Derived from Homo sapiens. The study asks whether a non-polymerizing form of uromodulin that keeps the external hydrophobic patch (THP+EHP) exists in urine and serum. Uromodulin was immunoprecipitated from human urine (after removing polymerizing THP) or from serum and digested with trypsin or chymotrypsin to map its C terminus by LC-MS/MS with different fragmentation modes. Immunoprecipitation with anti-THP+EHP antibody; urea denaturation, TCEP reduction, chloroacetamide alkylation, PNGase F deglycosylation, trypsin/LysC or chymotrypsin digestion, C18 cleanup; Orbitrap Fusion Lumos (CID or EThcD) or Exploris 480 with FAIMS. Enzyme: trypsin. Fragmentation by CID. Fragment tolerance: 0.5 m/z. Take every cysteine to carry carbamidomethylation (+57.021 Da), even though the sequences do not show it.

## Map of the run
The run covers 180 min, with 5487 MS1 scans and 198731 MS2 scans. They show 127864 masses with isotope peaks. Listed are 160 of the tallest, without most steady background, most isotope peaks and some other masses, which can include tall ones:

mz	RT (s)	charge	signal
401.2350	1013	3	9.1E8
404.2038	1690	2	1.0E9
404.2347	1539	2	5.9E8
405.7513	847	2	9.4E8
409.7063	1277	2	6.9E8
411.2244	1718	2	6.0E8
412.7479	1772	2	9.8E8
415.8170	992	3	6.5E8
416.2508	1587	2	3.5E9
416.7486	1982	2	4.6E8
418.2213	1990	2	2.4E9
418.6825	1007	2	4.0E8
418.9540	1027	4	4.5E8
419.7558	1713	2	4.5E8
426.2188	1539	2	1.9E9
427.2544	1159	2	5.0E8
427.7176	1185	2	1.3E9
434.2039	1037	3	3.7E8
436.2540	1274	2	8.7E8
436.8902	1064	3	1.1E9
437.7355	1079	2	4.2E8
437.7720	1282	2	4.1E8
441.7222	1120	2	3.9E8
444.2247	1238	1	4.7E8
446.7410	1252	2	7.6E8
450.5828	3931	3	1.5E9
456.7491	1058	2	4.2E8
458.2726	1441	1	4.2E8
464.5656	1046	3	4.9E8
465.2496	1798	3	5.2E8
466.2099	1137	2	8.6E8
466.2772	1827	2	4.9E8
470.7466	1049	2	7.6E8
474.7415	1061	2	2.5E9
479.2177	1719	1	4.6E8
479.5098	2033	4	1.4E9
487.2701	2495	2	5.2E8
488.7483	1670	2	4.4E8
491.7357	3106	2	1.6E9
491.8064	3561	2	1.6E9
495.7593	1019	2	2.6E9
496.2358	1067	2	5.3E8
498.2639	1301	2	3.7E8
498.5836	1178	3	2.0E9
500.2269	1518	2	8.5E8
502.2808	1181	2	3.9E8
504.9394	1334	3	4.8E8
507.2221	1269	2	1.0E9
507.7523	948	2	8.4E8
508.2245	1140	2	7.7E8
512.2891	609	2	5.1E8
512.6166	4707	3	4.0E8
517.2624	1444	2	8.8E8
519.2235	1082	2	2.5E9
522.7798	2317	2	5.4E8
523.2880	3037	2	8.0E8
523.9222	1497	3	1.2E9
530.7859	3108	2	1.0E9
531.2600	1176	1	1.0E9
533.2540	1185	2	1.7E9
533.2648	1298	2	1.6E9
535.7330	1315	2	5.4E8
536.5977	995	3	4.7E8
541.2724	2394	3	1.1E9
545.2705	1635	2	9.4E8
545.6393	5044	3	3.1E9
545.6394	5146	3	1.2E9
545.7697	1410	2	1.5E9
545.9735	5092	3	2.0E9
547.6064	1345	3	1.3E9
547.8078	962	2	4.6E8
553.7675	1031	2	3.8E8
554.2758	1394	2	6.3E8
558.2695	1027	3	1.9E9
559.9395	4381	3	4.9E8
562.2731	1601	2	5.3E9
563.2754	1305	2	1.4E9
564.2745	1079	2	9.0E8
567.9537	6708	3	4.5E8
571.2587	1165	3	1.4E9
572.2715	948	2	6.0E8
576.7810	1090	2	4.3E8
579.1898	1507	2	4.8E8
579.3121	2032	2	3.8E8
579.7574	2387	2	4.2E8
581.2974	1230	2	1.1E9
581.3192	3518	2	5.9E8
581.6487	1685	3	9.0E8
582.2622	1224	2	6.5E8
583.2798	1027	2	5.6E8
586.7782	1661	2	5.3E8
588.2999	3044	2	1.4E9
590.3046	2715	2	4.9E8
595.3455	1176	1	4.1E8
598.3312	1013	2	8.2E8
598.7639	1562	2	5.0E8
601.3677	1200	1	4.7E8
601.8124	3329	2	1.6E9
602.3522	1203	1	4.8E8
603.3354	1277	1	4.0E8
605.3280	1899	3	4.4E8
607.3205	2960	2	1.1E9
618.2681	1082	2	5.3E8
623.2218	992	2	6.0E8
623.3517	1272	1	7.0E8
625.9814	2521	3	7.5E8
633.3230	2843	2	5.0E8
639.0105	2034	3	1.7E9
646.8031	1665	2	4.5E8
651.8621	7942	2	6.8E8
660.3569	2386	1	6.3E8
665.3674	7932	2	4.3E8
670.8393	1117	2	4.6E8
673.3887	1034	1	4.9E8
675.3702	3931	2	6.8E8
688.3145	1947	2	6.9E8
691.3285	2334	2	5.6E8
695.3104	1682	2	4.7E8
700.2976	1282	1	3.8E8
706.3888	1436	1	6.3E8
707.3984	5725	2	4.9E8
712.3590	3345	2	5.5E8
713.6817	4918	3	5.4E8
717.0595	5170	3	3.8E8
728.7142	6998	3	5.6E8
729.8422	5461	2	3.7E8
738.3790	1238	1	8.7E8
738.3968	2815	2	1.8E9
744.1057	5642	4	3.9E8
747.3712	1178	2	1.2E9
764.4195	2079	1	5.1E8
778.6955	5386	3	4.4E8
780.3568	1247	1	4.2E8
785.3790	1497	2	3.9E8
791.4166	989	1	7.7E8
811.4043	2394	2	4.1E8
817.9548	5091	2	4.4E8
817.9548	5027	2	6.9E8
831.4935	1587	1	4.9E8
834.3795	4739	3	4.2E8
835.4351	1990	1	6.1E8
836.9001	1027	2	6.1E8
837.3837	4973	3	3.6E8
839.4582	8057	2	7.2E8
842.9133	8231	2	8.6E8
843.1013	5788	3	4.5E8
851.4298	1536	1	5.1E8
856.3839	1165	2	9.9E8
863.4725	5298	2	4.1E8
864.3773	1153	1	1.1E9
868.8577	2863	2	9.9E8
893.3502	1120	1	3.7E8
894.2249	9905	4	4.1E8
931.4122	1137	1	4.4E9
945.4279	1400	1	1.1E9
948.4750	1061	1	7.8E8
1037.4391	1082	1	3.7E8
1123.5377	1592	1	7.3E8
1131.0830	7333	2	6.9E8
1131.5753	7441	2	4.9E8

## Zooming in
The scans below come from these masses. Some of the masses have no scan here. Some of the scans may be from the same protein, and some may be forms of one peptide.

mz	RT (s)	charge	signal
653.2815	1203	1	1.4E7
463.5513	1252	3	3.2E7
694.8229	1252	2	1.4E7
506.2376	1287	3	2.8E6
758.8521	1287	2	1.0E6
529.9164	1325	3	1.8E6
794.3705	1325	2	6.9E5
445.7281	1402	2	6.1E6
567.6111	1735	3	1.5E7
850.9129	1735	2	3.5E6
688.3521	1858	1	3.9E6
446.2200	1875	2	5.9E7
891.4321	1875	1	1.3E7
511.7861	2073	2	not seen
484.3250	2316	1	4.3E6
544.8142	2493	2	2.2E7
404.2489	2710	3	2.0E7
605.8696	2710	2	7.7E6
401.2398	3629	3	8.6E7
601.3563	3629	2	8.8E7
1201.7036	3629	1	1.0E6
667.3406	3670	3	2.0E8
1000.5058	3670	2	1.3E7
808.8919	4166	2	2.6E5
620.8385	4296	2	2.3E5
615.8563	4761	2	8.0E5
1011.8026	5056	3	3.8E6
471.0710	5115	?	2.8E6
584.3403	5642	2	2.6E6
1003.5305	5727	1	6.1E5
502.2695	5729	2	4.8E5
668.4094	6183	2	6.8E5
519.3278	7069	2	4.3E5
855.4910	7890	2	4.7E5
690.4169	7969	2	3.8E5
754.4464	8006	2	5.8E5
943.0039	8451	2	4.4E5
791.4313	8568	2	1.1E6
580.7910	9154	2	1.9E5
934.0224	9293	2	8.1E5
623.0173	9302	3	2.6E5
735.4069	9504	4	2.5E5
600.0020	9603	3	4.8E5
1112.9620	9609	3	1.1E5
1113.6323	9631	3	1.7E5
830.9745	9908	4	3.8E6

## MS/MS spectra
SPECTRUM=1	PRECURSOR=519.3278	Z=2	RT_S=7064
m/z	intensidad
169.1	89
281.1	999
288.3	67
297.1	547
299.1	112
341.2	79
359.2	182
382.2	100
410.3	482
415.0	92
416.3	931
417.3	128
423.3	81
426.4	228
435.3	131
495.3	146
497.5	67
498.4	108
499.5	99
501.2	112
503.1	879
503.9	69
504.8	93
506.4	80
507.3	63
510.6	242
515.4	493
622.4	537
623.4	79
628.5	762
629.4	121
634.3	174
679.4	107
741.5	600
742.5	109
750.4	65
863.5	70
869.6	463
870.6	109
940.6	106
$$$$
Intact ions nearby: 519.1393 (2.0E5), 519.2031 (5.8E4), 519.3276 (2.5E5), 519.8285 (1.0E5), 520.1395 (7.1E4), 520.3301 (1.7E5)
Sequences that fit:
1. PAQLLVGALR (confidence 99%)
Protein: Monocyte differentiation antigen CD14 (CD14, P08571)
Fragment annotation: 416.3 [y4], 628.5 [y6], 741.5 [y7], 297.1 [b3], 622.4 [b6], 515.4 [y5], 410.3 [b4], 869.6 [y8], 510.6 [precursor-H2O²⁺], 359.2 [y3], 495.3 [a5], 435.3 [y8²⁺], 417.3 [y4 M+1], 629.4 [y6 M+1], 742.5 [y7 M+1], 870.6 [y8 M+1], 679.4 [b7], 940.6 [y9], 382.2 [a4], 169.1 [b2], 506.4 [b5-NH3], 623.4 [b6 M+1], 341.2 [y3-H2O], 863.5 [b9], 288.3 [y2], 497.5 [y5-H2O], 750.4 [b8]

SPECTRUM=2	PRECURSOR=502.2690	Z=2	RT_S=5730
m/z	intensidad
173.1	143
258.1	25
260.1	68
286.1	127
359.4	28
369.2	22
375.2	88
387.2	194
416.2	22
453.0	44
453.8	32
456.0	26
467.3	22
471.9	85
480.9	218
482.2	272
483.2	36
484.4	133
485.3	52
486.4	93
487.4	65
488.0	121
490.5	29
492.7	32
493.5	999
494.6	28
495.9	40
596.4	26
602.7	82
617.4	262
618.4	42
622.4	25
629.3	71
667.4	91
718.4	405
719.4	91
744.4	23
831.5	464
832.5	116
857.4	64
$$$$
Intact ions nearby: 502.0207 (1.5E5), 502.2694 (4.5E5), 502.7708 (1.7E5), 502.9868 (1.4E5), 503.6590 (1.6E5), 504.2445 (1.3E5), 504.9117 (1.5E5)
Sequences that fit:
1. [Carbamyl]-ELTLEDLK (confidence 90%)
Protein: Monocyte differentiation antigen CD14 (CD14, P08571)
Fragment annotation: 493.5 [precursor-H2O²⁺], 831.5 [y7], 718.4 [y6], 482.2 [b4-H2O], 617.4 [y5], 387.2 [b3], 173.1 [b1], 286.1 [b2], 832.5 [y7 M+1], 486.4 [y4-H2O], 719.4 [y6 M+1], 375.2 [y3], 629.3 [b5], 260.1 [y2], 857.4 [b7], 618.4 [y5 M+1], 483.2 [b4-H2O M+1], 744.4 [b6], 416.2 [y7²⁺], 369.2 [b3-H2O]

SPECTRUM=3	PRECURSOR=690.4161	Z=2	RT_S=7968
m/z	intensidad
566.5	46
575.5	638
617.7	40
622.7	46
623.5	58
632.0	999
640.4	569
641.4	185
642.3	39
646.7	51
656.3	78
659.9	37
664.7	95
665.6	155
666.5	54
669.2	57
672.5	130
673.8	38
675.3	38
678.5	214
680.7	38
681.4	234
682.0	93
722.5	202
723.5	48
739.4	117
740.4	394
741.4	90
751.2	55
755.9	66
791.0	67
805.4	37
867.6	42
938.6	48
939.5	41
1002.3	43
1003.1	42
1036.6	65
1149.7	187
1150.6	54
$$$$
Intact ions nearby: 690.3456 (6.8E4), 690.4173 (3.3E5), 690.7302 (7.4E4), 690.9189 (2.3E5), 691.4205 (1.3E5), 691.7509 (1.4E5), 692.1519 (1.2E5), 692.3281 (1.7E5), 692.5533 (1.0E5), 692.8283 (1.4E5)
Sequences that fit:
1. LTVGAAQVPAQLLV (confidence 90%)
Protein: Monocyte differentiation antigen CD14 (CD14, P08571)
Fragment annotation: 640.4 [y6], 740.4 [b8], 681.4 [precursor-H2O²⁺], 722.5 [b8-H2O or y7-NH3], 1149.7 [b12], 641.4 [b7], 739.4 [y7], 741.4 [b8 M+1], 1036.6 [b11], 1150.6 [b12 M+1], 938.6 [y9], 867.6 [y8], 642.3 [b7 M+1]

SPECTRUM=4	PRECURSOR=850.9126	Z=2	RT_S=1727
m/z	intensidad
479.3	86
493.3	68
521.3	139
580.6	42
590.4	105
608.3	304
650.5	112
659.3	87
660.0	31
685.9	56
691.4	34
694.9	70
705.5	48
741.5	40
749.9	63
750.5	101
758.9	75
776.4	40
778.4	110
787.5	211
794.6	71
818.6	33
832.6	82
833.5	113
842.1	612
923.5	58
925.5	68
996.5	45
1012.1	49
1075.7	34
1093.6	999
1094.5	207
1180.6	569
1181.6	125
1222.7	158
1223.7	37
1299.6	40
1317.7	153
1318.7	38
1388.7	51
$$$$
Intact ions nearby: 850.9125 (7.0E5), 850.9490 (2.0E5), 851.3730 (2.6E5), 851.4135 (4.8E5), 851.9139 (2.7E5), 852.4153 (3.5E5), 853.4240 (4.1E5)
Sequences that fit:
1. IAQAHSPAFSCEQVR (confidence 99%)
Protein: Monocyte differentiation antigen CD14 (CD14, P08571)
Fragment annotation: 1093.6 [y9], 842.1 [precursor-H2O²⁺], 1180.6 [y10], 608.3 [b6], 1094.5 [y9 M+1], 1317.7 [y11], 521.3 [b5], 1181.6 [y10 M+1], 650.5 [b12²⁺ or y11-H2O²⁺], 778.4 [y6], 590.4 [b6-H2O], 659.3 [y11²⁺], 758.9 [y13²⁺], 794.6 [y14²⁺], 694.9 [y12²⁺], 925.5 [y7], 493.3 [a5], 749.9 [y13-H2O²⁺], 923.5 [b9], 685.9 [y12-H2O²⁺], 1388.7 [y12], 705.5 [b7], 996.5 [y8], 776.4 [b8], 1318.7 [y11 M+1], 691.4 [y5]

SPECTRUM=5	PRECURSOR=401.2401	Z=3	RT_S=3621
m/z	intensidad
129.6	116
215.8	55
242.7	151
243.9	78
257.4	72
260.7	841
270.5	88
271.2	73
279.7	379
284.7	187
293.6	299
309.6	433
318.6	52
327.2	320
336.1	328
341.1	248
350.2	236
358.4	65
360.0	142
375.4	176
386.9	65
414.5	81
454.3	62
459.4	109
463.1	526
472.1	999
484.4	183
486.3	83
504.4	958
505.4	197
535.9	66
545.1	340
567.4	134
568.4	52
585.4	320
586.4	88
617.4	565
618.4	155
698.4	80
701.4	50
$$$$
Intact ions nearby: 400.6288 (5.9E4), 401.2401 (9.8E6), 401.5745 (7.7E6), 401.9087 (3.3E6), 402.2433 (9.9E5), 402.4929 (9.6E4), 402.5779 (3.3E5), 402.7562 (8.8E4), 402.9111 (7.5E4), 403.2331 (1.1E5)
Against scan 2, the neutral mass is about 198.18 Da heavier. Recurring here: that scan's y3 and y5. Moved by the same mass: scan 2's b2 to 484.4 (b4 here), b3 to 585.4 (b5 here).
Sequences that fit:
1. LKELTLEDLK (confidence 99%)
Protein: Monocyte differentiation antigen CD14 (CD14, P08571)
Fragment annotation: 472.1 [b8²⁺], 504.4 [y4], 617.4 [y5], 463.1 [b8-H2O²⁺], 309.6 [y5²⁺], 545.1 [y9²⁺], 585.4 [b5], 293.6 [b5²⁺], 341.1 [b6-H2O²⁺], 350.2 [b6²⁺], 505.4 [y4 M+1], 484.4 [b4], 375.4 [y3], 618.4 [y5 M+1], 242.7 [b4²⁺], 360.0 [y6²⁺], 567.4 [b5-H2O], 586.4 [b5 M+1], 486.3 [y4-H2O], 414.5 [b7²⁺], 698.4 [b6], 535.9 [y9-H2O²⁺], 358.4 [y3-NH3], 568.4 [b5-H2O M+1]

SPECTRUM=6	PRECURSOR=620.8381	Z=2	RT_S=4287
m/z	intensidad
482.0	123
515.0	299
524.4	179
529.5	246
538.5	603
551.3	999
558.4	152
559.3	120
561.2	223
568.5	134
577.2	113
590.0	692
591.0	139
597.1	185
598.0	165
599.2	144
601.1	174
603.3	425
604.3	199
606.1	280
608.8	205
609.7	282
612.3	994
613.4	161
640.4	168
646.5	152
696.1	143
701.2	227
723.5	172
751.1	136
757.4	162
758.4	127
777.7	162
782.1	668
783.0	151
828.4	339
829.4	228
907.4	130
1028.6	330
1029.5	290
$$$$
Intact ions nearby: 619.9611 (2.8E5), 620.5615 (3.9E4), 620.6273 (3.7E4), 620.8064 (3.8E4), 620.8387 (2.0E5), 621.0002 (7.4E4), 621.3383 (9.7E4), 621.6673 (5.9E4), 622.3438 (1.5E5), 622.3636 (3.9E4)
Sequences that fit:
1. VLSIAQAHSPAF (confidence 99%)
Protein: Monocyte differentiation antigen CD14 (CD14, P08571)
Fragment annotation: 538.5 [b11²⁺], 828.4 [y8], 1028.6 [y10], 515.0 [y10²⁺], 829.4 [y8 M+1], 757.4 [y7], 558.4 [y5], 907.4 [b9]

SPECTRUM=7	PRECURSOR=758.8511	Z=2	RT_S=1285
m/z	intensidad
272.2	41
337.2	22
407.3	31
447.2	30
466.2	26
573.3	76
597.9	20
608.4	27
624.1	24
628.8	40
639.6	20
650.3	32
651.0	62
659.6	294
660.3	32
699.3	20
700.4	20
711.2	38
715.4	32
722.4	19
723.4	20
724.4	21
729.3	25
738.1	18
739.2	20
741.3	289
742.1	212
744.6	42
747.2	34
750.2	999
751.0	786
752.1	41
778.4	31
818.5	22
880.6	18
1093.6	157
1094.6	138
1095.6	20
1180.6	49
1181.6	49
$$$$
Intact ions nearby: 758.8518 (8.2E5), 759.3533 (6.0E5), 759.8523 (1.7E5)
Against scan 4, this peptide measures about 184.12 Da lighter. Recurring here: that scan's y6, y9, y10 and y11²⁺. Moved by the same mass: that scan's b5 to 337.2 (b3 here).
Sequences that fit:
1. QAHSPAFSCEQVR (confidence 60%)
Protein: Monocyte differentiation antigen CD14 (CD14, P08571), if the peptide is right
Fragment annotation: 750.2 [precursor-H2O²⁺], 659.6 [y11²⁺], 1093.6 [y9], 1094.6 [y9 M+1], 1180.6 [y10], 778.4 [y6], 407.3 [b4-NH3], 337.2 [b3], 722.4 [b7-NH3]

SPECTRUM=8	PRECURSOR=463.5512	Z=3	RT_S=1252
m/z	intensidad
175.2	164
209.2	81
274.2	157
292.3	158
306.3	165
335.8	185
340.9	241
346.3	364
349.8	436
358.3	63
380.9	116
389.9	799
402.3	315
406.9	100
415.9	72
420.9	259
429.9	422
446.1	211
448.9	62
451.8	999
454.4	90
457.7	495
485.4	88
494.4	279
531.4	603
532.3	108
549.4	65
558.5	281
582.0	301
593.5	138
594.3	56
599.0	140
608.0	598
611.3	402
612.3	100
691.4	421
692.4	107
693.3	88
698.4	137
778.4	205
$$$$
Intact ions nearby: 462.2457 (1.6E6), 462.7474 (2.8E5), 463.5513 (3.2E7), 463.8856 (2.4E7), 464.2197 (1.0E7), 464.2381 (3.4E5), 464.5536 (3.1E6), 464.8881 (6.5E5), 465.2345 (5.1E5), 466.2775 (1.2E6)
Compared with scan 4, this peptide measures about 312.18 Da lighter. The peaks in common include that scan's y5 and y6. Moved by the same mass: scan 4's b5 to 209.2 (b2 here), b9 to 611.3 (b6 here).
Sequences that fit:
1. AHSPAFSCEQVR (confidence 99%)
Protein: Monocyte differentiation antigen CD14 (CD14, P08571)
Fragment annotation: 389.9 [y6²⁺], 531.4 [y4], 608.0 [b11²⁺], 457.7 [precursor-H2O³⁺], 349.8 [b7²⁺], 429.9 [b8²⁺], 691.4 [y5], 611.3 [b6], 346.3 [y5²⁺], 402.3 [y3], 558.5 [b10²⁺], 494.4 [b9²⁺], 420.9 [b8-H2O²⁺], 340.9 [b7-H2O²⁺], 778.4 [y6], 306.3 [b6²⁺], 175.2 [y1], 274.2 [y2], 599.0 [b11-H2O²⁺], 698.4 [b7], 532.3 [y4 M+1], 692.4 [y5 M+1], 612.3 [b6 M+1], 454.4 [y7-H2O²⁺], 485.4 [b9-H2O²⁺], 209.2 [b2], 549.4 [b10-H2O²⁺]

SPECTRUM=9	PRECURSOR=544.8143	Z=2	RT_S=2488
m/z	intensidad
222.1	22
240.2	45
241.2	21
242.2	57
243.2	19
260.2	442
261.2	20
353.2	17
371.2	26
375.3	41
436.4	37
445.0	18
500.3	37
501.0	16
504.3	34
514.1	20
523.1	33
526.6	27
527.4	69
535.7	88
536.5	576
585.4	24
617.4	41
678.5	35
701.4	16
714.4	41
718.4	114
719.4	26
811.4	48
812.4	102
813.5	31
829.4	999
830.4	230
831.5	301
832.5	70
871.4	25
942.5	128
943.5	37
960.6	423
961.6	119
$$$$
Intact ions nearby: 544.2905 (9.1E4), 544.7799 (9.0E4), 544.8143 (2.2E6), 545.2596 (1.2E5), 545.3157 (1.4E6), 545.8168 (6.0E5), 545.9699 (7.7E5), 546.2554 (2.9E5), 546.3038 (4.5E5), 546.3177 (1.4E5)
Relative to scan 5, the neutral mass is about 113.08 Da lighter. The peaks in common include scan 5's y3, y4 and y5. Shifted by that mass: scan 5's b4 to 371.2 (b3 here), b6 to 585.4 (b5 here).
Sequences that fit:
1. KELTLEDLK (confidence 99%)
Protein: Monocyte differentiation antigen CD14 (CD14, P08571)
Fragment annotation: 829.4 [b7], 260.2 [y2], 960.6 [y8], 831.5 [y7], 830.4 [b7 M+1], 942.5 [b8], 961.6 [y8 M+1], 718.4 [y6], 812.4 [b7-NH3], 535.7 [precursor-H2O²⁺], 832.5 [y7 M+1], 242.2 [y2-H2O], 811.4 [b7-H2O], 240.2 [b2-H2O], 714.4 [b6], 375.3 [y3], 617.4 [y5], 504.3 [y4], 719.4 [y6 M+1], 371.2 [b3], 585.4 [b5], 353.2 [b3-H2O], 701.4 [y6-NH3]

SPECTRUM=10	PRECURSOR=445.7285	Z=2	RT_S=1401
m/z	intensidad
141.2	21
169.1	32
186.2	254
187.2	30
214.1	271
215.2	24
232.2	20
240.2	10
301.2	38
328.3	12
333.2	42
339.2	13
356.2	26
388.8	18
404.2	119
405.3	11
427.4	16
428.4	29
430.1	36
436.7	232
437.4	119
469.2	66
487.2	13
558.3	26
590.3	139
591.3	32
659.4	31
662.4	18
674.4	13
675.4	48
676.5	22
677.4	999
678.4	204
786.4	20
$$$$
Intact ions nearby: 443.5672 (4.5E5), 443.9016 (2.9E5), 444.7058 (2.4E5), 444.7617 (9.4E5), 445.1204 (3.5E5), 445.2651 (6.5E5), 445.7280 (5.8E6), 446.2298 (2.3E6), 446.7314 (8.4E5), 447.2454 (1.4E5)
Sequences that fit:
1. NVSWATGR (confidence 99%)
Protein: Monocyte differentiation antigen CD14 (CD14, P08571)
Fragment annotation: 677.4 [y6], 214.1 [b2], 186.2 [a2], 436.7 [precursor-H2O²⁺], 678.4 [y6 M+1], 590.3 [y5], 404.2 [y4], 469.2 [b4-H2O], 333.2 [y3], 301.2 [b3], 591.3 [y5 M+1], 558.3 [b5], 232.2 [y2], 487.2 [b4], 405.3 [y4 M+1]

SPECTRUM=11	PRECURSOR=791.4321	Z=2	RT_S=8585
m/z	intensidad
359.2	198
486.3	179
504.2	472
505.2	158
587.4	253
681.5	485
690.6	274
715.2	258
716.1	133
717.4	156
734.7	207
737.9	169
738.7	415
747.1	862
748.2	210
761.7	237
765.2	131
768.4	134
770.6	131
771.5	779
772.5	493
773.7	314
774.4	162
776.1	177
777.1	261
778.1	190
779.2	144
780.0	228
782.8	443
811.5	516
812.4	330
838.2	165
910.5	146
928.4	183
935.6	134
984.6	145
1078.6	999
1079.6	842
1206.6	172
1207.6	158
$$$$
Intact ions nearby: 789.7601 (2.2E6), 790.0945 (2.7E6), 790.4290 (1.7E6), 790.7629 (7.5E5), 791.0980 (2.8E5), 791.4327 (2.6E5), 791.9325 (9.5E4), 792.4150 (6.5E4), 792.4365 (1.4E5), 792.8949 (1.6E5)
Sequences that fit:
1. ITGTMPPLPLEATGLA (confidence 60%)
Protein: Monocyte differentiation antigen CD14 (CD14, P08571), if the peptide is right
Fragment annotation: 1078.6 [y11], 1079.6 [y11 M+1], 771.5 [y8], 811.5 [b8], 772.5 [y8 M+1], 504.2 [b5], 782.8 [precursor-H2O²⁺], 812.4 [b8 M+1], 486.3 [b5-H2O], 505.2 [b5 M+1]

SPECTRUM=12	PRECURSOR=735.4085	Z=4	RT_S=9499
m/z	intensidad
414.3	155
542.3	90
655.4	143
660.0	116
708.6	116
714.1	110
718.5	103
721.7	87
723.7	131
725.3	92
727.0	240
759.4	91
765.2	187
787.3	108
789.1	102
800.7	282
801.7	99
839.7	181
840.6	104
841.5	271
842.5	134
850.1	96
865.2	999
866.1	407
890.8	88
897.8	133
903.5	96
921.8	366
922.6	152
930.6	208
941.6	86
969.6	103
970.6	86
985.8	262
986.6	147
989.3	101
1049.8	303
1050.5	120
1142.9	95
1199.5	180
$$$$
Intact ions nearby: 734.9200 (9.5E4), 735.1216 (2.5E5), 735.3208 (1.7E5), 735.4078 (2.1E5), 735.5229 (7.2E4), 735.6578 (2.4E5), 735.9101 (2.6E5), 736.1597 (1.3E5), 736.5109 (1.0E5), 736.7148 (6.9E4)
Sequences that fit:
1. LRN[Deamidated]VSWATGRSWLAELQQWLKPGLK (confidence 85%)
Protein: Monocyte differentiation antigen CD14 (CD14, P08571)
Fragment annotation: 865.2 [b15²⁺], 921.8 [b16²⁺], 1049.8 [b18²⁺], 800.7 [b14²⁺], 841.5 [y7], 985.8 [b17²⁺], 765.2 [b13²⁺], 1199.5 [b20²⁺], 414.3 [y4], 655.4 [y6], 842.5 [y7 M+1], 708.6 [b12²⁺], 969.6 [y8], 1142.9 [b19²⁺], 542.3 [y5], 890.8 [y23³⁺ or y15-NH3²⁺]

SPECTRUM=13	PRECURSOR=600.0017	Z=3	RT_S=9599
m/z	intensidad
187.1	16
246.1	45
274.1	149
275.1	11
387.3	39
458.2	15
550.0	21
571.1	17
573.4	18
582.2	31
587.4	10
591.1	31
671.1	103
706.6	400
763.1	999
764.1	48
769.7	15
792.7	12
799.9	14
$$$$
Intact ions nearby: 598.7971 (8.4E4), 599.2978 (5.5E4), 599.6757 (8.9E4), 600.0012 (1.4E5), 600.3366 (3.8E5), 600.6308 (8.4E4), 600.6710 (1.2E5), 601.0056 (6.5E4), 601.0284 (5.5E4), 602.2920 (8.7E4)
Sequences that fit:
1. SWLAELQ[Deamidated]QWLKPGLK (confidence 45%)
2. SWLAELQQ[Deamidated]WLKPGLK (confidence 40%)
Protein: Monocyte differentiation antigen CD14 (CD14, P08571)
Fragment annotation, taking the likeliest candidate: 763.1 [y13²⁺], 706.6 [y12²⁺], 274.1 [b2], 671.1 [y11²⁺], 246.1 [a2], 387.3 [b3], 550.0 [y9²⁺], 458.2 [b4]

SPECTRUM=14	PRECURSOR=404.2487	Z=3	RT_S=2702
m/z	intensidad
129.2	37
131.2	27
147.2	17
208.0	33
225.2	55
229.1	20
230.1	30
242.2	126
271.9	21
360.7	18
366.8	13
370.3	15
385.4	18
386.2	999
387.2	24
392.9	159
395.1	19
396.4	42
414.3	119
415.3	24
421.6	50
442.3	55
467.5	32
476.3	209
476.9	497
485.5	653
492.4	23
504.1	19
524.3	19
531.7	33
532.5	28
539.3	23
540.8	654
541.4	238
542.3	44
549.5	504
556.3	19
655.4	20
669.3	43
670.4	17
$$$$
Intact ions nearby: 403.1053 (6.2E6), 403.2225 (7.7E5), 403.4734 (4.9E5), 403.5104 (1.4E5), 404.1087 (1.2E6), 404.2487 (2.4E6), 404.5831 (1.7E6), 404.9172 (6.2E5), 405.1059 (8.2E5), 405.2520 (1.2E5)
Sequences that fit:
1. LQQWLKPGLK (confidence 99%)
Protein: Monocyte differentiation antigen CD14 (CD14, P08571)
Fragment annotation: 485.5 [y8²⁺], 549.5 [y9²⁺], 476.3 [b8²⁺], 242.2 [b2], 414.3 [y4], 421.6 [y7²⁺], 669.3 [b5], 396.4 [y4-H2O], 129.2 [y1-H2O], 415.3 [y4 M+1], 539.3 [b4-NH3], 271.9 [y5²⁺], 655.4 [y6], 670.4 [b5 M+1]

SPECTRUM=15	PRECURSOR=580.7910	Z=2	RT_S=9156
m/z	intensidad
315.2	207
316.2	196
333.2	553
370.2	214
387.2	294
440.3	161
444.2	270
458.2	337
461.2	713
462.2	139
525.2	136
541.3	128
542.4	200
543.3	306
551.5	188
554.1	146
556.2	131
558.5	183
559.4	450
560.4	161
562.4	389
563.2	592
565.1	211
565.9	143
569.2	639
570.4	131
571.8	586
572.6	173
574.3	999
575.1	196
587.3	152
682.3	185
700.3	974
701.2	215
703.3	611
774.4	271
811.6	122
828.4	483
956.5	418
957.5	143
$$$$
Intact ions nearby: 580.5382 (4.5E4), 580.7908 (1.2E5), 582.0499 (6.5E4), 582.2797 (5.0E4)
Sequences that fit:
1. SWLAELQQW (confidence 99%)
Protein: Monocyte differentiation antigen CD14 (CD14, P08571)
Fragment annotation: 574.3 [y4], 700.3 [b6], 461.2 [y3], 703.3 [y5], 571.8 [precursor-H2O²⁺], 333.2 [y2], 828.4 [b7], 956.5 [b8], 458.2 [b4], 387.2 [b3], 774.4 [y6], 444.2 [y3-NH3], 701.2 [b6 M+1], 315.2 [y2-H2O], 682.3 [b6-H2O], 587.3 [b5], 957.5 [b8 M+1], 462.2 [y3 M+1]

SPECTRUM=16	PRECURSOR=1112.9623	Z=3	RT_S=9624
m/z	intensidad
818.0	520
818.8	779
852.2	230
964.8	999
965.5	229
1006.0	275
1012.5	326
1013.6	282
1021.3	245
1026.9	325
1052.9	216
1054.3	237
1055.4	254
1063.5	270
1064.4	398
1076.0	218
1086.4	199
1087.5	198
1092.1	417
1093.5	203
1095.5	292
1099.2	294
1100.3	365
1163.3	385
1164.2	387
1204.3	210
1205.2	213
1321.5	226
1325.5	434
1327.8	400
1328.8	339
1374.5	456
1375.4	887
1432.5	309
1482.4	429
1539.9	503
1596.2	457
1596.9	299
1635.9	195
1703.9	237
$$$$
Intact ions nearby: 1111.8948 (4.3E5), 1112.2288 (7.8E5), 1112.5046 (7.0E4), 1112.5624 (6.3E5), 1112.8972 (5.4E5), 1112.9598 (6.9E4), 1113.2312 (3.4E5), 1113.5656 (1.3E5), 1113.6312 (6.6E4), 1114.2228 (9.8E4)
Sequences that fit:
1. LKELTLEDLKITGTM[Oxidation]PPLPLEATGLALSSLR (confidence 60%)
Protein: Monocyte differentiation antigen CD14 (CD14, P08571), if the peptide is right
Fragment annotation: 818.0 [y16²⁺], 1327.8 [y13], 1328.8 [y13 M+1], 1006.0 [b18²⁺], 1055.4 [b9 or b30³⁺], 1021.3 [y20²⁺], 1054.3 [b19²⁺], 852.2 [b15²⁺]

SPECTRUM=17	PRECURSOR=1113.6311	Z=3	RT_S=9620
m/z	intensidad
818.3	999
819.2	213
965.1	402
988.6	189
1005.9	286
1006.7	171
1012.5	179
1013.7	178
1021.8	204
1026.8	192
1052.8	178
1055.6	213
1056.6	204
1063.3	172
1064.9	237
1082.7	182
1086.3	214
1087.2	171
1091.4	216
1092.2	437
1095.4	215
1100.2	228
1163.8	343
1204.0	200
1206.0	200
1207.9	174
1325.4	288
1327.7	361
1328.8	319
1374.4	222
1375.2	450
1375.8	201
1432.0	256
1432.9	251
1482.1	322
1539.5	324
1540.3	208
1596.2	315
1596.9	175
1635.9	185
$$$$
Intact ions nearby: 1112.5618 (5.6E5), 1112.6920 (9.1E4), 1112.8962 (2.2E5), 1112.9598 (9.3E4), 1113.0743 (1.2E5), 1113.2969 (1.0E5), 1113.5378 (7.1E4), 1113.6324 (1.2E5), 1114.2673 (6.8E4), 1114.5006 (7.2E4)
Sequences that fit:
1. LKELTLEDLKITGTM[Oxidation]PPLPLEATGLALSSLR picked at isotope +2 (confidence 60%)
Protein: Monocyte differentiation antigen CD14 (CD14, P08571), if the peptide is right
Fragment annotation: 818.3 [y16²⁺], 1327.7 [y13], 1539.5 [y29-H2O²⁺], 1482.1 [b28²⁺], 1328.8 [y13 M+1], 1005.9 [b18²⁺], 1055.6 [b9], 988.6 [y10]

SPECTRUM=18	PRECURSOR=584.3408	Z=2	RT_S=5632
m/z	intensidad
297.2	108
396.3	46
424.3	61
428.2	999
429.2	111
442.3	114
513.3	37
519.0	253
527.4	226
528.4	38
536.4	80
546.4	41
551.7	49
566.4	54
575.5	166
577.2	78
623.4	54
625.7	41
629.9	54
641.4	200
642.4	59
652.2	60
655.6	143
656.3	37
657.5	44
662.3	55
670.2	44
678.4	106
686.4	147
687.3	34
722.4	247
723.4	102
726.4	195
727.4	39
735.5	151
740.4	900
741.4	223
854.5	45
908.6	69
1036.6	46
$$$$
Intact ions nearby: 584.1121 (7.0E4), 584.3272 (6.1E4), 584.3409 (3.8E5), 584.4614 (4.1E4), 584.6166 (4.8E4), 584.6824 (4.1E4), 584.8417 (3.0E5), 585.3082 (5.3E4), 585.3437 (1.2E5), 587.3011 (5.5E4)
Relative to scan 3, this peptide measures about 212.15 Da lighter. Recurring here: that scan's b7 and b8. Shifted by that mass: scan 3's y6 to 428.2 (y4 here), y7 to 527.4 (y5 here), y9 to 726.4 (y7 here).
Sequences that fit:
1. LTVGAAQVPAQL (confidence 99%)
Protein: Monocyte differentiation antigen CD14 (CD14, P08571)
Fragment annotation: 428.2 [y4], 740.4 [b8], 722.4 [b8-H2O], 527.4 [y5], 741.4 [b8 M+1], 641.4 [b7], 726.4 [y7], 575.5 [precursor-H2O²⁺], 442.3 [b5], 429.2 [y4 M+1], 297.2 [b3-NH3], 908.6 [b10], 424.3 [b5-H2O], 642.4 [b7 M+1], 623.4 [b7-H2O], 854.5 [y9], 727.4 [y7 M+1], 528.4 [y5 M+1], 513.3 [b6]

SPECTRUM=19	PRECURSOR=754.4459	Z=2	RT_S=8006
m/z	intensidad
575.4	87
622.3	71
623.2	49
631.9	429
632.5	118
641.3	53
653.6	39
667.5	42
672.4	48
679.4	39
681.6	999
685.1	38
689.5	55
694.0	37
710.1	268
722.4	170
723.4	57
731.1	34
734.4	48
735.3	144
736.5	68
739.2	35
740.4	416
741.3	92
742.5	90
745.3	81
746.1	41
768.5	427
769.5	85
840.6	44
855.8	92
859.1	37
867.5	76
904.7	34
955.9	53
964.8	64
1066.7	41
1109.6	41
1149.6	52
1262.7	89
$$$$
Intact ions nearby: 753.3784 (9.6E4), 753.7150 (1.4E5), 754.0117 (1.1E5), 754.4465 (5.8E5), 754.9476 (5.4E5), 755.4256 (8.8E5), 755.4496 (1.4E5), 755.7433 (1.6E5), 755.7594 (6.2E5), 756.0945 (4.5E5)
Relative to scan 3, this peptide measures about 128.06 Da heavier. The peaks in common include scan 3's b7, b8 and b12. Moved by the same mass: that scan's y6 to 768.5 (y8 here), y7 to 867.5 (y9 here), y9 to 1066.7 (y11 here).
Sequences that fit:
1. LTVGAAQVPAQLLVGA (confidence 90%)
Protein: Monocyte differentiation antigen CD14 (CD14, P08571)
Fragment annotation: 768.5 [y8], 740.4 [b8], 722.4 [b8-H2O], 741.3 [b8 M+1], 1262.7 [b13], 769.5 [y8 M+1], 745.3 [precursor-H2O²⁺], 867.5 [y9], 641.3 [b7], 1149.6 [b12], 1066.7 [y11]

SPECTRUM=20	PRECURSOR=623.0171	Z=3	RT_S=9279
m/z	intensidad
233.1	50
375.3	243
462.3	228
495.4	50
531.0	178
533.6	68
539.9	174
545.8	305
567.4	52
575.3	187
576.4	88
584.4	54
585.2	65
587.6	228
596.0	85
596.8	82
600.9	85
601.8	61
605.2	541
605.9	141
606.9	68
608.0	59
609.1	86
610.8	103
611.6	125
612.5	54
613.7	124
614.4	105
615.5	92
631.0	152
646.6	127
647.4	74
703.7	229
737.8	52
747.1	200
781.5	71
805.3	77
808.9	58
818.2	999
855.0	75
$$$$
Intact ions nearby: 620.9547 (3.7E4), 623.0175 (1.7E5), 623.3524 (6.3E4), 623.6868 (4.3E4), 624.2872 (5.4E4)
Sequences that fit:
1. TMPPLPLEATGLALSSLR (confidence 90%)
Protein: Monocyte differentiation antigen CD14 (CD14, P08571)
Fragment annotation: 818.2 [y16²⁺], 545.8 [b11-H2O²⁺], 375.3 [y3], 703.7 [b14²⁺], 462.3 [y4], 747.1 [b15²⁺], 575.3 [y5], 611.6 [b12²⁺], 576.4 [y5 M+1], 781.5 [b16-H2O²⁺], 233.1 [b2]

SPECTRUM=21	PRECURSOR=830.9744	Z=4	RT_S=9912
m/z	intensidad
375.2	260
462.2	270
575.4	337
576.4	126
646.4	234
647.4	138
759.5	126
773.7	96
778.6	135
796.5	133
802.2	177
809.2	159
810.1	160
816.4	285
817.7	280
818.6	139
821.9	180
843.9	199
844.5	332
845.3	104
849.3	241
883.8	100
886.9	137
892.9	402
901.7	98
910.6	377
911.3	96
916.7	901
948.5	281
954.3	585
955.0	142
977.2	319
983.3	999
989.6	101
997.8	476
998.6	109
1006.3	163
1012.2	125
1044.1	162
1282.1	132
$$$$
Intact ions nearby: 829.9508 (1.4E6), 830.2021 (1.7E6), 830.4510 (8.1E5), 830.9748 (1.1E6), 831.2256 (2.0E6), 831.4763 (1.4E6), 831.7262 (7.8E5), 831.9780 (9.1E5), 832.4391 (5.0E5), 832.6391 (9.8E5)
Compared with scan 20, the neutral mass is about 1453.84 Da heavier. The peaks in common include that scan's y3, y4 and y5.
Sequences that fit:
1. LKELTLEDLKITGTMPPLPLEATGLALSSLR (confidence 90%)
Protein: Monocyte differentiation antigen CD14 (CD14, P08571)
Fragment annotation: 983.3 [b28³⁺], 997.8 [b18²⁺], 892.9 [b16²⁺ or b25³⁺], 575.4 [y5], 816.4 [y8], 462.2 [y4], 375.2 [y3], 646.4 [y6], 843.9 [b15²⁺], 802.2 [b22³⁺], 809.2 [y16-H2O²⁺], 778.6 [b14²⁺ or b21³⁺], 1282.1 [b24²⁺], 576.4 [y5 M+1], 759.5 [y7], 1012.2 [b29³⁺]

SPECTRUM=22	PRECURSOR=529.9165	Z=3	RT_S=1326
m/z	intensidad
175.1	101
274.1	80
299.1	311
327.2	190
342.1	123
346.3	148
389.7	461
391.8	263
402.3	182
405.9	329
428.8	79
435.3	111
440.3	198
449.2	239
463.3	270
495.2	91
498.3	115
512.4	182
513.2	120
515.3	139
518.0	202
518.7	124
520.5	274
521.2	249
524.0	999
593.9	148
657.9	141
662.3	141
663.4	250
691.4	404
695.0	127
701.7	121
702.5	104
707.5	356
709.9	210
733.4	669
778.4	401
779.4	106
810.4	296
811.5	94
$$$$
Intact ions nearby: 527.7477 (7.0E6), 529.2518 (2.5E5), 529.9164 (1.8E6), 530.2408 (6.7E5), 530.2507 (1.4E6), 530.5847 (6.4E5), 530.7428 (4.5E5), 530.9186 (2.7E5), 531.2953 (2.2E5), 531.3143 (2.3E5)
Against scan 4, this peptide measures about 113.08 Da lighter. Shared peaks include that scan's y5, y6 and y12²⁺. Moved by the same mass: that scan's b6 to 495.2 (b5 here), b8 to 663.4 (b7 here), b9 to 810.4 (b8 here).
Sequences that fit:
1. AQAHSPAFSCEQVR (confidence 99%)
Protein: Monocyte differentiation antigen CD14 (CD14, P08571)
Fragment annotation: 524.0 [precursor-H2O³⁺], 389.7 [y6²⁺], 691.4 [y5], 778.4 [y6], 707.5 [b13²⁺], 405.9 [b8²⁺], 810.4 [b8], 520.5 [b10-H2O²⁺], 463.3 [y7²⁺], 663.4 [b7], 449.2 [b9²⁺], 440.3 [b9-H2O²⁺ or y11³⁺], 402.3 [y3], 346.3 [y5²⁺], 593.9 [b11²⁺], 657.9 [b12²⁺], 695.0 [y12²⁺], 779.4 [y6 M+1], 175.1 [y1], 811.5 [b8 M+1], 495.2 [b5], 274.1 [y2]

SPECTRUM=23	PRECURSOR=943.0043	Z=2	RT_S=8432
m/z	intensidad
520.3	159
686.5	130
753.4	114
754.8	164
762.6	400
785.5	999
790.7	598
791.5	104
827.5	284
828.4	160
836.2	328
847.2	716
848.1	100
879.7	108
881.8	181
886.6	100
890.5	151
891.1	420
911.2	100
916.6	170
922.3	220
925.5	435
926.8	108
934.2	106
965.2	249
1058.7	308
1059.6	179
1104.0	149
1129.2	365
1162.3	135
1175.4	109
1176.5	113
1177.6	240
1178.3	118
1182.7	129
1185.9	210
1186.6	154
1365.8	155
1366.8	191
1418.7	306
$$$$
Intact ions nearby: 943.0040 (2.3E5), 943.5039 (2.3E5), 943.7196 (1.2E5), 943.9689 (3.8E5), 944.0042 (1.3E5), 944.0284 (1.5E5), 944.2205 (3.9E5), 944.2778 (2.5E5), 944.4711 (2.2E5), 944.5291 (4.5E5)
Sequences that fit:
1. ITGTM[Oxidation]PPLPLEATGLALSS (confidence 60%)
Protein: Monocyte differentiation antigen CD14 (CD14, P08571), if the peptide is right
Fragment annotation: 1058.7 [y11], 827.5 [b8], 1059.6 [y11 M+1], 828.4 [b8 M+1], 520.3 [b5], 1365.8 [y14], 686.5 [a7], 934.2 [precursor-H2O²⁺]

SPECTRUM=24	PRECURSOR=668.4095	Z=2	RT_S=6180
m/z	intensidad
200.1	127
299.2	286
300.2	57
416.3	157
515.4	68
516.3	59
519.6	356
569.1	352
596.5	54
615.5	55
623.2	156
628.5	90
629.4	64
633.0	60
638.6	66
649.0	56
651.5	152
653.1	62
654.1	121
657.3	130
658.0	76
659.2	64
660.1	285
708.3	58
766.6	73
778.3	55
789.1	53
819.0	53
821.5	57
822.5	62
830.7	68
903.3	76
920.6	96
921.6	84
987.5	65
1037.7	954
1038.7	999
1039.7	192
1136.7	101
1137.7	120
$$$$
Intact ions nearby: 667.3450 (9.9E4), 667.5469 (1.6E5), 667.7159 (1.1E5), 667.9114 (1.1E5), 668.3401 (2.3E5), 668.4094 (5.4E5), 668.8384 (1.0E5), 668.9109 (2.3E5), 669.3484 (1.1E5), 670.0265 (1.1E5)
Compared with scan 1, this peptide measures about 298.16 Da heavier. The peaks in common include scan 1's y4, y5 and y6. Moved by the same mass: scan 1's b6 to 920.6 (b9 here).
Sequences that fit:
1. AQVPAQLLVGALR (confidence 99%)
Protein: Monocyte differentiation antigen CD14 (CD14, P08571)
Fragment annotation: 1037.7 [y10], 519.6 [y10²⁺], 569.1 [y11²⁺], 299.2 [b3], 416.3 [y4], 200.1 [b2], 1136.7 [y11], 920.6 [b9], 628.5 [y6], 515.4 [y5], 633.0 [y12²⁺], 821.5 [b8]

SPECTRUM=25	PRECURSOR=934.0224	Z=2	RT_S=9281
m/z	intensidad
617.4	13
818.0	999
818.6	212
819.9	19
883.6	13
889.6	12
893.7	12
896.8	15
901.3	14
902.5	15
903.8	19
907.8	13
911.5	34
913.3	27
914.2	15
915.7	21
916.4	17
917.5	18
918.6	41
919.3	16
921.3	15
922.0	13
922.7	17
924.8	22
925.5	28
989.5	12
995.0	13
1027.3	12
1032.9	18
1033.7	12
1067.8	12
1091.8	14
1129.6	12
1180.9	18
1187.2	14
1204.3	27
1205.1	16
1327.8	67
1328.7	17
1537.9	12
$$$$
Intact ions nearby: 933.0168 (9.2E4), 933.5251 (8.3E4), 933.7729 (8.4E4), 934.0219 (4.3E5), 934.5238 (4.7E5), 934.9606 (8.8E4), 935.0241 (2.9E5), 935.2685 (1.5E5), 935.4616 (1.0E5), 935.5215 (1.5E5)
Sequences that fit:
1. TMPPLPLEATGLALSSLR (confidence 70%)
Protein: Monocyte differentiation antigen CD14 (CD14, P08571), if the peptide is right
Fragment annotation: 818.0 [y16²⁺], 1327.8 [y13], 924.8 [precursor-H2O²⁺], 1328.7 [y13 M+1]

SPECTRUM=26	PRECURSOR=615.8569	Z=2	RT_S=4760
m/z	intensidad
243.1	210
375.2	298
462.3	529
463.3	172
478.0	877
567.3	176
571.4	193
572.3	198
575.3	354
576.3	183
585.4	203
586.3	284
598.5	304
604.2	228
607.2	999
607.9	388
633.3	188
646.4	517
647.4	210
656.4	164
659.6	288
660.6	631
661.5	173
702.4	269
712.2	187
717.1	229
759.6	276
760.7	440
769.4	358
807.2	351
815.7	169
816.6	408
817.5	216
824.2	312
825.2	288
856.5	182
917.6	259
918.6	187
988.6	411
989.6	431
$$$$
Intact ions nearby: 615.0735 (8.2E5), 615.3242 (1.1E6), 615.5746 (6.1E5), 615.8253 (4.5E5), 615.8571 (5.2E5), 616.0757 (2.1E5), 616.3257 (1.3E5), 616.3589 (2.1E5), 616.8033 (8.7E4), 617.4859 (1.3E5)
Compared with scan 20, the neutral mass is about 636.33 Da lighter. The peaks in common include scan 20's y3, y4 and y5.
Sequences that fit:
1. LEATGLALSSLR (confidence 99%)
Protein: Monocyte differentiation antigen CD14 (CD14, P08571)
Fragment annotation: 607.2 [precursor-H2O²⁺], 462.3 [y4], 646.4 [y6], 988.6 [y10], 816.6 [y8], 769.4 [b8], 575.3 [y5], 375.2 [y3], 759.6 [y7], 917.6 [y9], 817.5 [y8 M+1], 647.4 [y6 M+1], 243.1 [b2], 585.4 [b6], 918.6 [y9 M+1], 856.5 [b9], 567.3 [b6-H2O], 463.3 [y4 M+1], 656.4 [b7]

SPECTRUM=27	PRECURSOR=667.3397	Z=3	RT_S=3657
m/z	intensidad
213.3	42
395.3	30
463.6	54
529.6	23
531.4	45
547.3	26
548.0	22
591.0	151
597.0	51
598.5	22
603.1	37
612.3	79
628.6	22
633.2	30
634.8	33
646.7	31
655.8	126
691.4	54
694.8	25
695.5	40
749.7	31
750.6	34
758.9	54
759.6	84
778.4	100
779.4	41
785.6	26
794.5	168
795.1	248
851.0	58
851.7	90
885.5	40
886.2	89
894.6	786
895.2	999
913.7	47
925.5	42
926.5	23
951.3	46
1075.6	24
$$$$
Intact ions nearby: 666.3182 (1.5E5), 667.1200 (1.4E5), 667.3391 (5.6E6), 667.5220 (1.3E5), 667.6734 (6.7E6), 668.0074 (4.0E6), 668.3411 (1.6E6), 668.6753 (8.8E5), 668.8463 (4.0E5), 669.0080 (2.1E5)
Relative to scan 4, the neutral mass is about 299.19 Da heavier. Shared peaks include that scan's y5, y6, y7, y13²⁺ and y14²⁺. Shifted by that mass: that scan's b8 to 1075.6 (b11 here).
Sequences that fit:
1. VLSIAQAHSPAFSCEQVR (confidence 99%)
Protein: Monocyte differentiation antigen CD14 (CD14, P08571)
Fragment annotation: 894.6 [y16²⁺], 794.5 [y14²⁺], 591.0 [y10²⁺], 655.8 [b13²⁺], 778.4 [y6], 886.2 [y16-NH3²⁺], 851.0 [y15²⁺], 691.4 [y5], 758.9 [y13²⁺], 913.7 [b17²⁺], 951.3 [y17²⁺], 531.4 [y4], 925.5 [y7], 213.3 [b2], 779.4 [y6 M+1], 885.5 [y16-H2O²⁺], 395.3 [b4-H2O], 547.3 [y9²⁺], 1075.6 [b11], 926.5 [y7 M+1]

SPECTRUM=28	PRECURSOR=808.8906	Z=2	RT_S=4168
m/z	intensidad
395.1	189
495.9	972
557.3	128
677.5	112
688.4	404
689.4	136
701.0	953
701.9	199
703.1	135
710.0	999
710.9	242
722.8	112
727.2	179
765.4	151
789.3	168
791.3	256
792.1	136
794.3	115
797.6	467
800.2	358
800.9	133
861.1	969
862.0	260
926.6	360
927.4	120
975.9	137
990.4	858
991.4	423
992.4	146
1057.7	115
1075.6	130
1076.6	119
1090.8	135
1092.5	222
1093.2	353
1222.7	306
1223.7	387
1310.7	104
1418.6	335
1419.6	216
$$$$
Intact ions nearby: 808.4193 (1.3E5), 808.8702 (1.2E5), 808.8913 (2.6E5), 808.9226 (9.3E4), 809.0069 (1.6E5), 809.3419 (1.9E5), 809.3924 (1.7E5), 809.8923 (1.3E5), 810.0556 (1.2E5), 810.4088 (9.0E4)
Sequences that fit:
1. VLSIAQAHSPAFSCE (confidence 40%)
Protein: Monocyte differentiation antigen CD14 (CD14, P08571), if the peptide is right
Fragment annotation: 710.0 [y6], 797.6 [y7], 800.2 [precursor-H2O²⁺], 1222.7 [b12], 710.9 [y6 M+1], 395.1 [y3], 1075.6 [b11], 1057.7 [b11-H2O]

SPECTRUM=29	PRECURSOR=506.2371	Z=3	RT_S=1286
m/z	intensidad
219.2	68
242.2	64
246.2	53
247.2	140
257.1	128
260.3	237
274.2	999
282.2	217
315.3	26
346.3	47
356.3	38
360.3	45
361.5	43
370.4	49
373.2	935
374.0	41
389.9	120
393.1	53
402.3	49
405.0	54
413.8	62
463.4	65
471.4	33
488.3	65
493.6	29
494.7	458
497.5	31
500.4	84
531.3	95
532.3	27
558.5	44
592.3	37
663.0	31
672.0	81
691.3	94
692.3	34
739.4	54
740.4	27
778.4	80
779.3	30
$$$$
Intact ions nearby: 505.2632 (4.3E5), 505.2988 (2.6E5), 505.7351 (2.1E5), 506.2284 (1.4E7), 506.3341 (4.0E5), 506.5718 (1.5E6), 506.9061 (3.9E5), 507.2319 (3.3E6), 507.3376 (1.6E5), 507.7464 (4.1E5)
Compared with scan 22, the neutral mass is about 71.04 Da lighter. The peaks in common include that scan's y2, y3, y5, y6 and y6²⁺. Moved by the same mass, divided by the ion's charge: that scan's b7 to 592.3 (b6 here), b8 to 739.4 (b7 here), b9²⁺ to 413.8 (b8²⁺ here), b13²⁺ to 672.0 (b12²⁺ here).
Sequences that fit:
1. QAHSPAFSCEQVR (confidence 99%)
Protein: Monocyte differentiation antigen CD14 (CD14, P08571)
Fragment annotation: 274.2 [y2], 257.1 [y2-NH3], 389.9 [y6²⁺], 531.3 [y4], 691.3 [y5], 500.4 [precursor-H2O³⁺], 672.0 [b12²⁺], 778.4 [y6], 413.8 [b8²⁺], 739.4 [b7], 402.3 [y3], 592.3 [b6], 692.3 [y5 M+1], 779.3 [y6 M+1], 532.3 [y4 M+1], 740.4 [b7 M+1]

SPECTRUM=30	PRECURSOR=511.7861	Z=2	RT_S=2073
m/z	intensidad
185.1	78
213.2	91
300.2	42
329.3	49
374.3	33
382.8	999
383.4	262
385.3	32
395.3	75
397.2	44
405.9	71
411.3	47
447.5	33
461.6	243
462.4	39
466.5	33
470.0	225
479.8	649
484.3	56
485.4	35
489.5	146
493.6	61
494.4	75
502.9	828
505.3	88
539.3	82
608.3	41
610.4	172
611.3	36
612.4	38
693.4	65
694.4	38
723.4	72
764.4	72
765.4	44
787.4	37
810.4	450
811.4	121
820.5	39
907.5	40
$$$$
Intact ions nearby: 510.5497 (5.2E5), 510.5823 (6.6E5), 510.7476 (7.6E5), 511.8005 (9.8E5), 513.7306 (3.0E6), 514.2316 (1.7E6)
Compared with scan 6, the neutral mass is about 218.10 Da lighter. Shared peaks include that scan's b9. Shifted by that mass, divided by the ion's charge: scan 6's y7 to 539.3 (y5 here), y8 to 610.4 (y6 here), y10 to 810.4 (y8 here), y10²⁺ to 405.9 (y8²⁺ here).
Sequences that fit:
1. VLSIAQAHSP (confidence 99%)
Protein: Monocyte differentiation antigen CD14 (CD14, P08571)
Fragment annotation: 502.9 [precursor-H2O²⁺], 810.4 [y8], 610.4 [y6], 811.4 [y8 M+1], 213.2 [b2], 539.3 [y5], 395.3 [b4-H2O], 723.4 [y7], 405.9 [y8²⁺], 484.3 [b5], 411.3 [y4], 300.2 [b3], 907.5 [b9], 820.5 [b8], 612.4 [b6], 611.3 [y6 M+1], 466.5 [b5-H2O], 385.3 [a4]

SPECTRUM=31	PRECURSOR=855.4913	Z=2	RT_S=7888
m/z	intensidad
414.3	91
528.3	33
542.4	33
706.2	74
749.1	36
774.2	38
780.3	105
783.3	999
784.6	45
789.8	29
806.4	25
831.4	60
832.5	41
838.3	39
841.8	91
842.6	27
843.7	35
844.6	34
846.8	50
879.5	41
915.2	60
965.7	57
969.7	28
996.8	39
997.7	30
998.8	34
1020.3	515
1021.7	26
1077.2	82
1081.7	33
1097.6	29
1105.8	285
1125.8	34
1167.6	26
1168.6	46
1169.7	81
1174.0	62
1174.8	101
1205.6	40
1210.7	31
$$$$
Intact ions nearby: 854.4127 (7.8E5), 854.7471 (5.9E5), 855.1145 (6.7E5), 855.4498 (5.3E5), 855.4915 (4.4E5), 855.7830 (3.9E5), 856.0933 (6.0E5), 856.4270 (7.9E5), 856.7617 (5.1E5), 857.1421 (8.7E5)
Compared with scan 12, this peptide measures about 1228.64 Da lighter. Shared peaks include scan 12's y4, y5, y7 and y8.
Sequences that fit:
1. WLAELQQWLKPGLK (confidence 90%)
Protein: Monocyte differentiation antigen CD14 (CD14, P08571)
Fragment annotation: 414.3 [y4], 841.8 [y7], 1168.6 [b9], 542.4 [y5], 1210.7 [y10], 1097.6 [y9], 969.7 [y8], 842.6 [y7 M+1]

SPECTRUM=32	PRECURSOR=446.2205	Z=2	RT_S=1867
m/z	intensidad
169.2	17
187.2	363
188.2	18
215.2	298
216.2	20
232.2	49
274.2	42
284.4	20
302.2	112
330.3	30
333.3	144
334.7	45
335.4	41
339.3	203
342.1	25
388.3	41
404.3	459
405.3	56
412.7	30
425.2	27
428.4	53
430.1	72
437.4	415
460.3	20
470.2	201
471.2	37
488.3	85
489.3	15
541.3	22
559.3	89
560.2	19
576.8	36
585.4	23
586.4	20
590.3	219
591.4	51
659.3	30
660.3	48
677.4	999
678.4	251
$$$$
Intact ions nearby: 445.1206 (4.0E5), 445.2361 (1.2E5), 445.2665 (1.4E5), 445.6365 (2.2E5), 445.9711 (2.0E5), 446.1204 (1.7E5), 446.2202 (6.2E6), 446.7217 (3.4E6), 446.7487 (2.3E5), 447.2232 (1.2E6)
Relative to scan 10, this peptide measures about 0.98 Da heavier. The peaks in common include that scan's y2, y3, y4, y5 and y6.
Sequences that fit:
1. N[Deamidated]VSWATGR (confidence 99%)
Protein: Monocyte differentiation antigen CD14 (CD14, P08571)
Fragment annotation: 677.4 [y6], 404.3 [y4], 437.4 [precursor-H2O²⁺], 187.2 [a2], 215.2 [b2], 678.4 [y6 M+1], 590.3 [y5], 339.3 [y6²⁺], 470.2 [b4-H2O], 333.3 [y3], 302.2 [b3], 559.3 [b5], 488.3 [b4], 405.3 [y4 M+1], 591.4 [y5 M+1], 232.2 [y2], 274.2 [a3], 659.3 [y6-H2O], 541.3 [b5-H2O], 460.3 [a4], 560.2 [b5 M+1], 489.3 [b4 M+1]

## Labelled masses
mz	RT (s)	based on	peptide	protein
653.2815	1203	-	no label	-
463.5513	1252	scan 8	AHSPAFSCEQVR	CD14
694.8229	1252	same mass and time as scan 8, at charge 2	AHSPAFSCEQVR	CD14
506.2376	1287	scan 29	QAHSPAFSCEQVR	CD14
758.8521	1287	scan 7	QAHSPAFSCEQVR (uncertain)	CD14, if the peptide is right
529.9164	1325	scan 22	AQAHSPAFSCEQVR	CD14
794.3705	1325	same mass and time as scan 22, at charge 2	AQAHSPAFSCEQVR	CD14
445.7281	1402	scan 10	NVSWATGR	CD14
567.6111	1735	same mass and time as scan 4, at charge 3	IAQAHSPAFSCEQVR	CD14
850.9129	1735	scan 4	IAQAHSPAFSCEQVR	CD14
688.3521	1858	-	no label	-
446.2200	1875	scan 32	N[Deamidated]VSWATGR	CD14
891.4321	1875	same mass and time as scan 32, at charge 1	N[Deamidated]VSWATGR	CD14
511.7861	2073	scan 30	VLSIAQAHSP	CD14
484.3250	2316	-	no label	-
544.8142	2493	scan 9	KELTLEDLK	CD14
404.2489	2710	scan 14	LQQWLKPGLK	CD14
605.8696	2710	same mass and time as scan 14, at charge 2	LQQWLKPGLK	CD14
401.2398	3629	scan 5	LKELTLEDLK	CD14
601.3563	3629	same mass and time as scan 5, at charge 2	LKELTLEDLK	CD14
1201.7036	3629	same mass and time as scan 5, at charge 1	LKELTLEDLK	CD14
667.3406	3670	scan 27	VLSIAQAHSPAFSCEQVR	CD14
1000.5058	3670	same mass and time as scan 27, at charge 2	VLSIAQAHSPAFSCEQVR	CD14
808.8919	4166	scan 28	VLSIAQAHSPAFSCE (only a guess)	CD14, if the peptide is right
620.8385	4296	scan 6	VLSIAQAHSPAF	CD14
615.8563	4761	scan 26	LEATGLALSSLR	CD14
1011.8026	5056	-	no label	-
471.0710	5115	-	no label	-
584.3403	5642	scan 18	LTVGAAQVPAQL	CD14
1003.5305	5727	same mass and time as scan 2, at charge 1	[Carbamyl]-ELTLEDLK	CD14
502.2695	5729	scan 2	[Carbamyl]-ELTLEDLK	CD14
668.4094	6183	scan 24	AQVPAQLLVGALR	CD14
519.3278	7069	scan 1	PAQLLVGALR	CD14
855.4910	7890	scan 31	WLAELQQWLKPGLK	CD14
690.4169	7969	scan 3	LTVGAAQVPAQLLV	CD14
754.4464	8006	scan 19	LTVGAAQVPAQLLVGA	CD14
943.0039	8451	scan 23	ITGTM[Oxidation]PPLPLEATGLALSS (uncertain)	CD14, if the peptide is right
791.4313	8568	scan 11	ITGTMPPLPLEATGLA (uncertain)	CD14, if the peptide is right
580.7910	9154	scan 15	SWLAELQQW	CD14
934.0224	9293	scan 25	TMPPLPLEATGLALSSLR (uncertain)	CD14, if the peptide is right
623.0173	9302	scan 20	TMPPLPLEATGLALSSLR	CD14
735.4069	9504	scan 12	LRN[Deamidated]VSWATGRSWLAELQQWLKPGLK	CD14
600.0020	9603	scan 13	SWLAELQ[Deamidated]QWLKPGLK (site uncertain)	CD14
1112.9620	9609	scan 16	LKELTLEDLKITGTM[Oxidation]PPLPLEATGLALSSLR (uncertain)	CD14, if the peptide is right
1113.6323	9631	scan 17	LKELTLEDLKITGTM[Oxidation]PPLPLEATGLALSSLR picked at isotope +2 (uncertain)	CD14, if the peptide is right
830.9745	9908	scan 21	LKELTLEDLKITGTMPPLPLEATGLALSSLR	CD14

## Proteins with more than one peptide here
- Scans 1, 2, 3, 4, 5, 6, 8, 9, 10, 12, 13, 14, 15, 18, 19, 20, 21, 22, 24, 26, 27, 29, 30, 31 and 32: 24 peptides of Monocyte differentiation antigen CD14 (CD14, P08571). These scans cover residues 94-111 and 118-191 of its 375 residues. Scans 7, 11, 16, 17, 23, 25 and 28 may belong here too.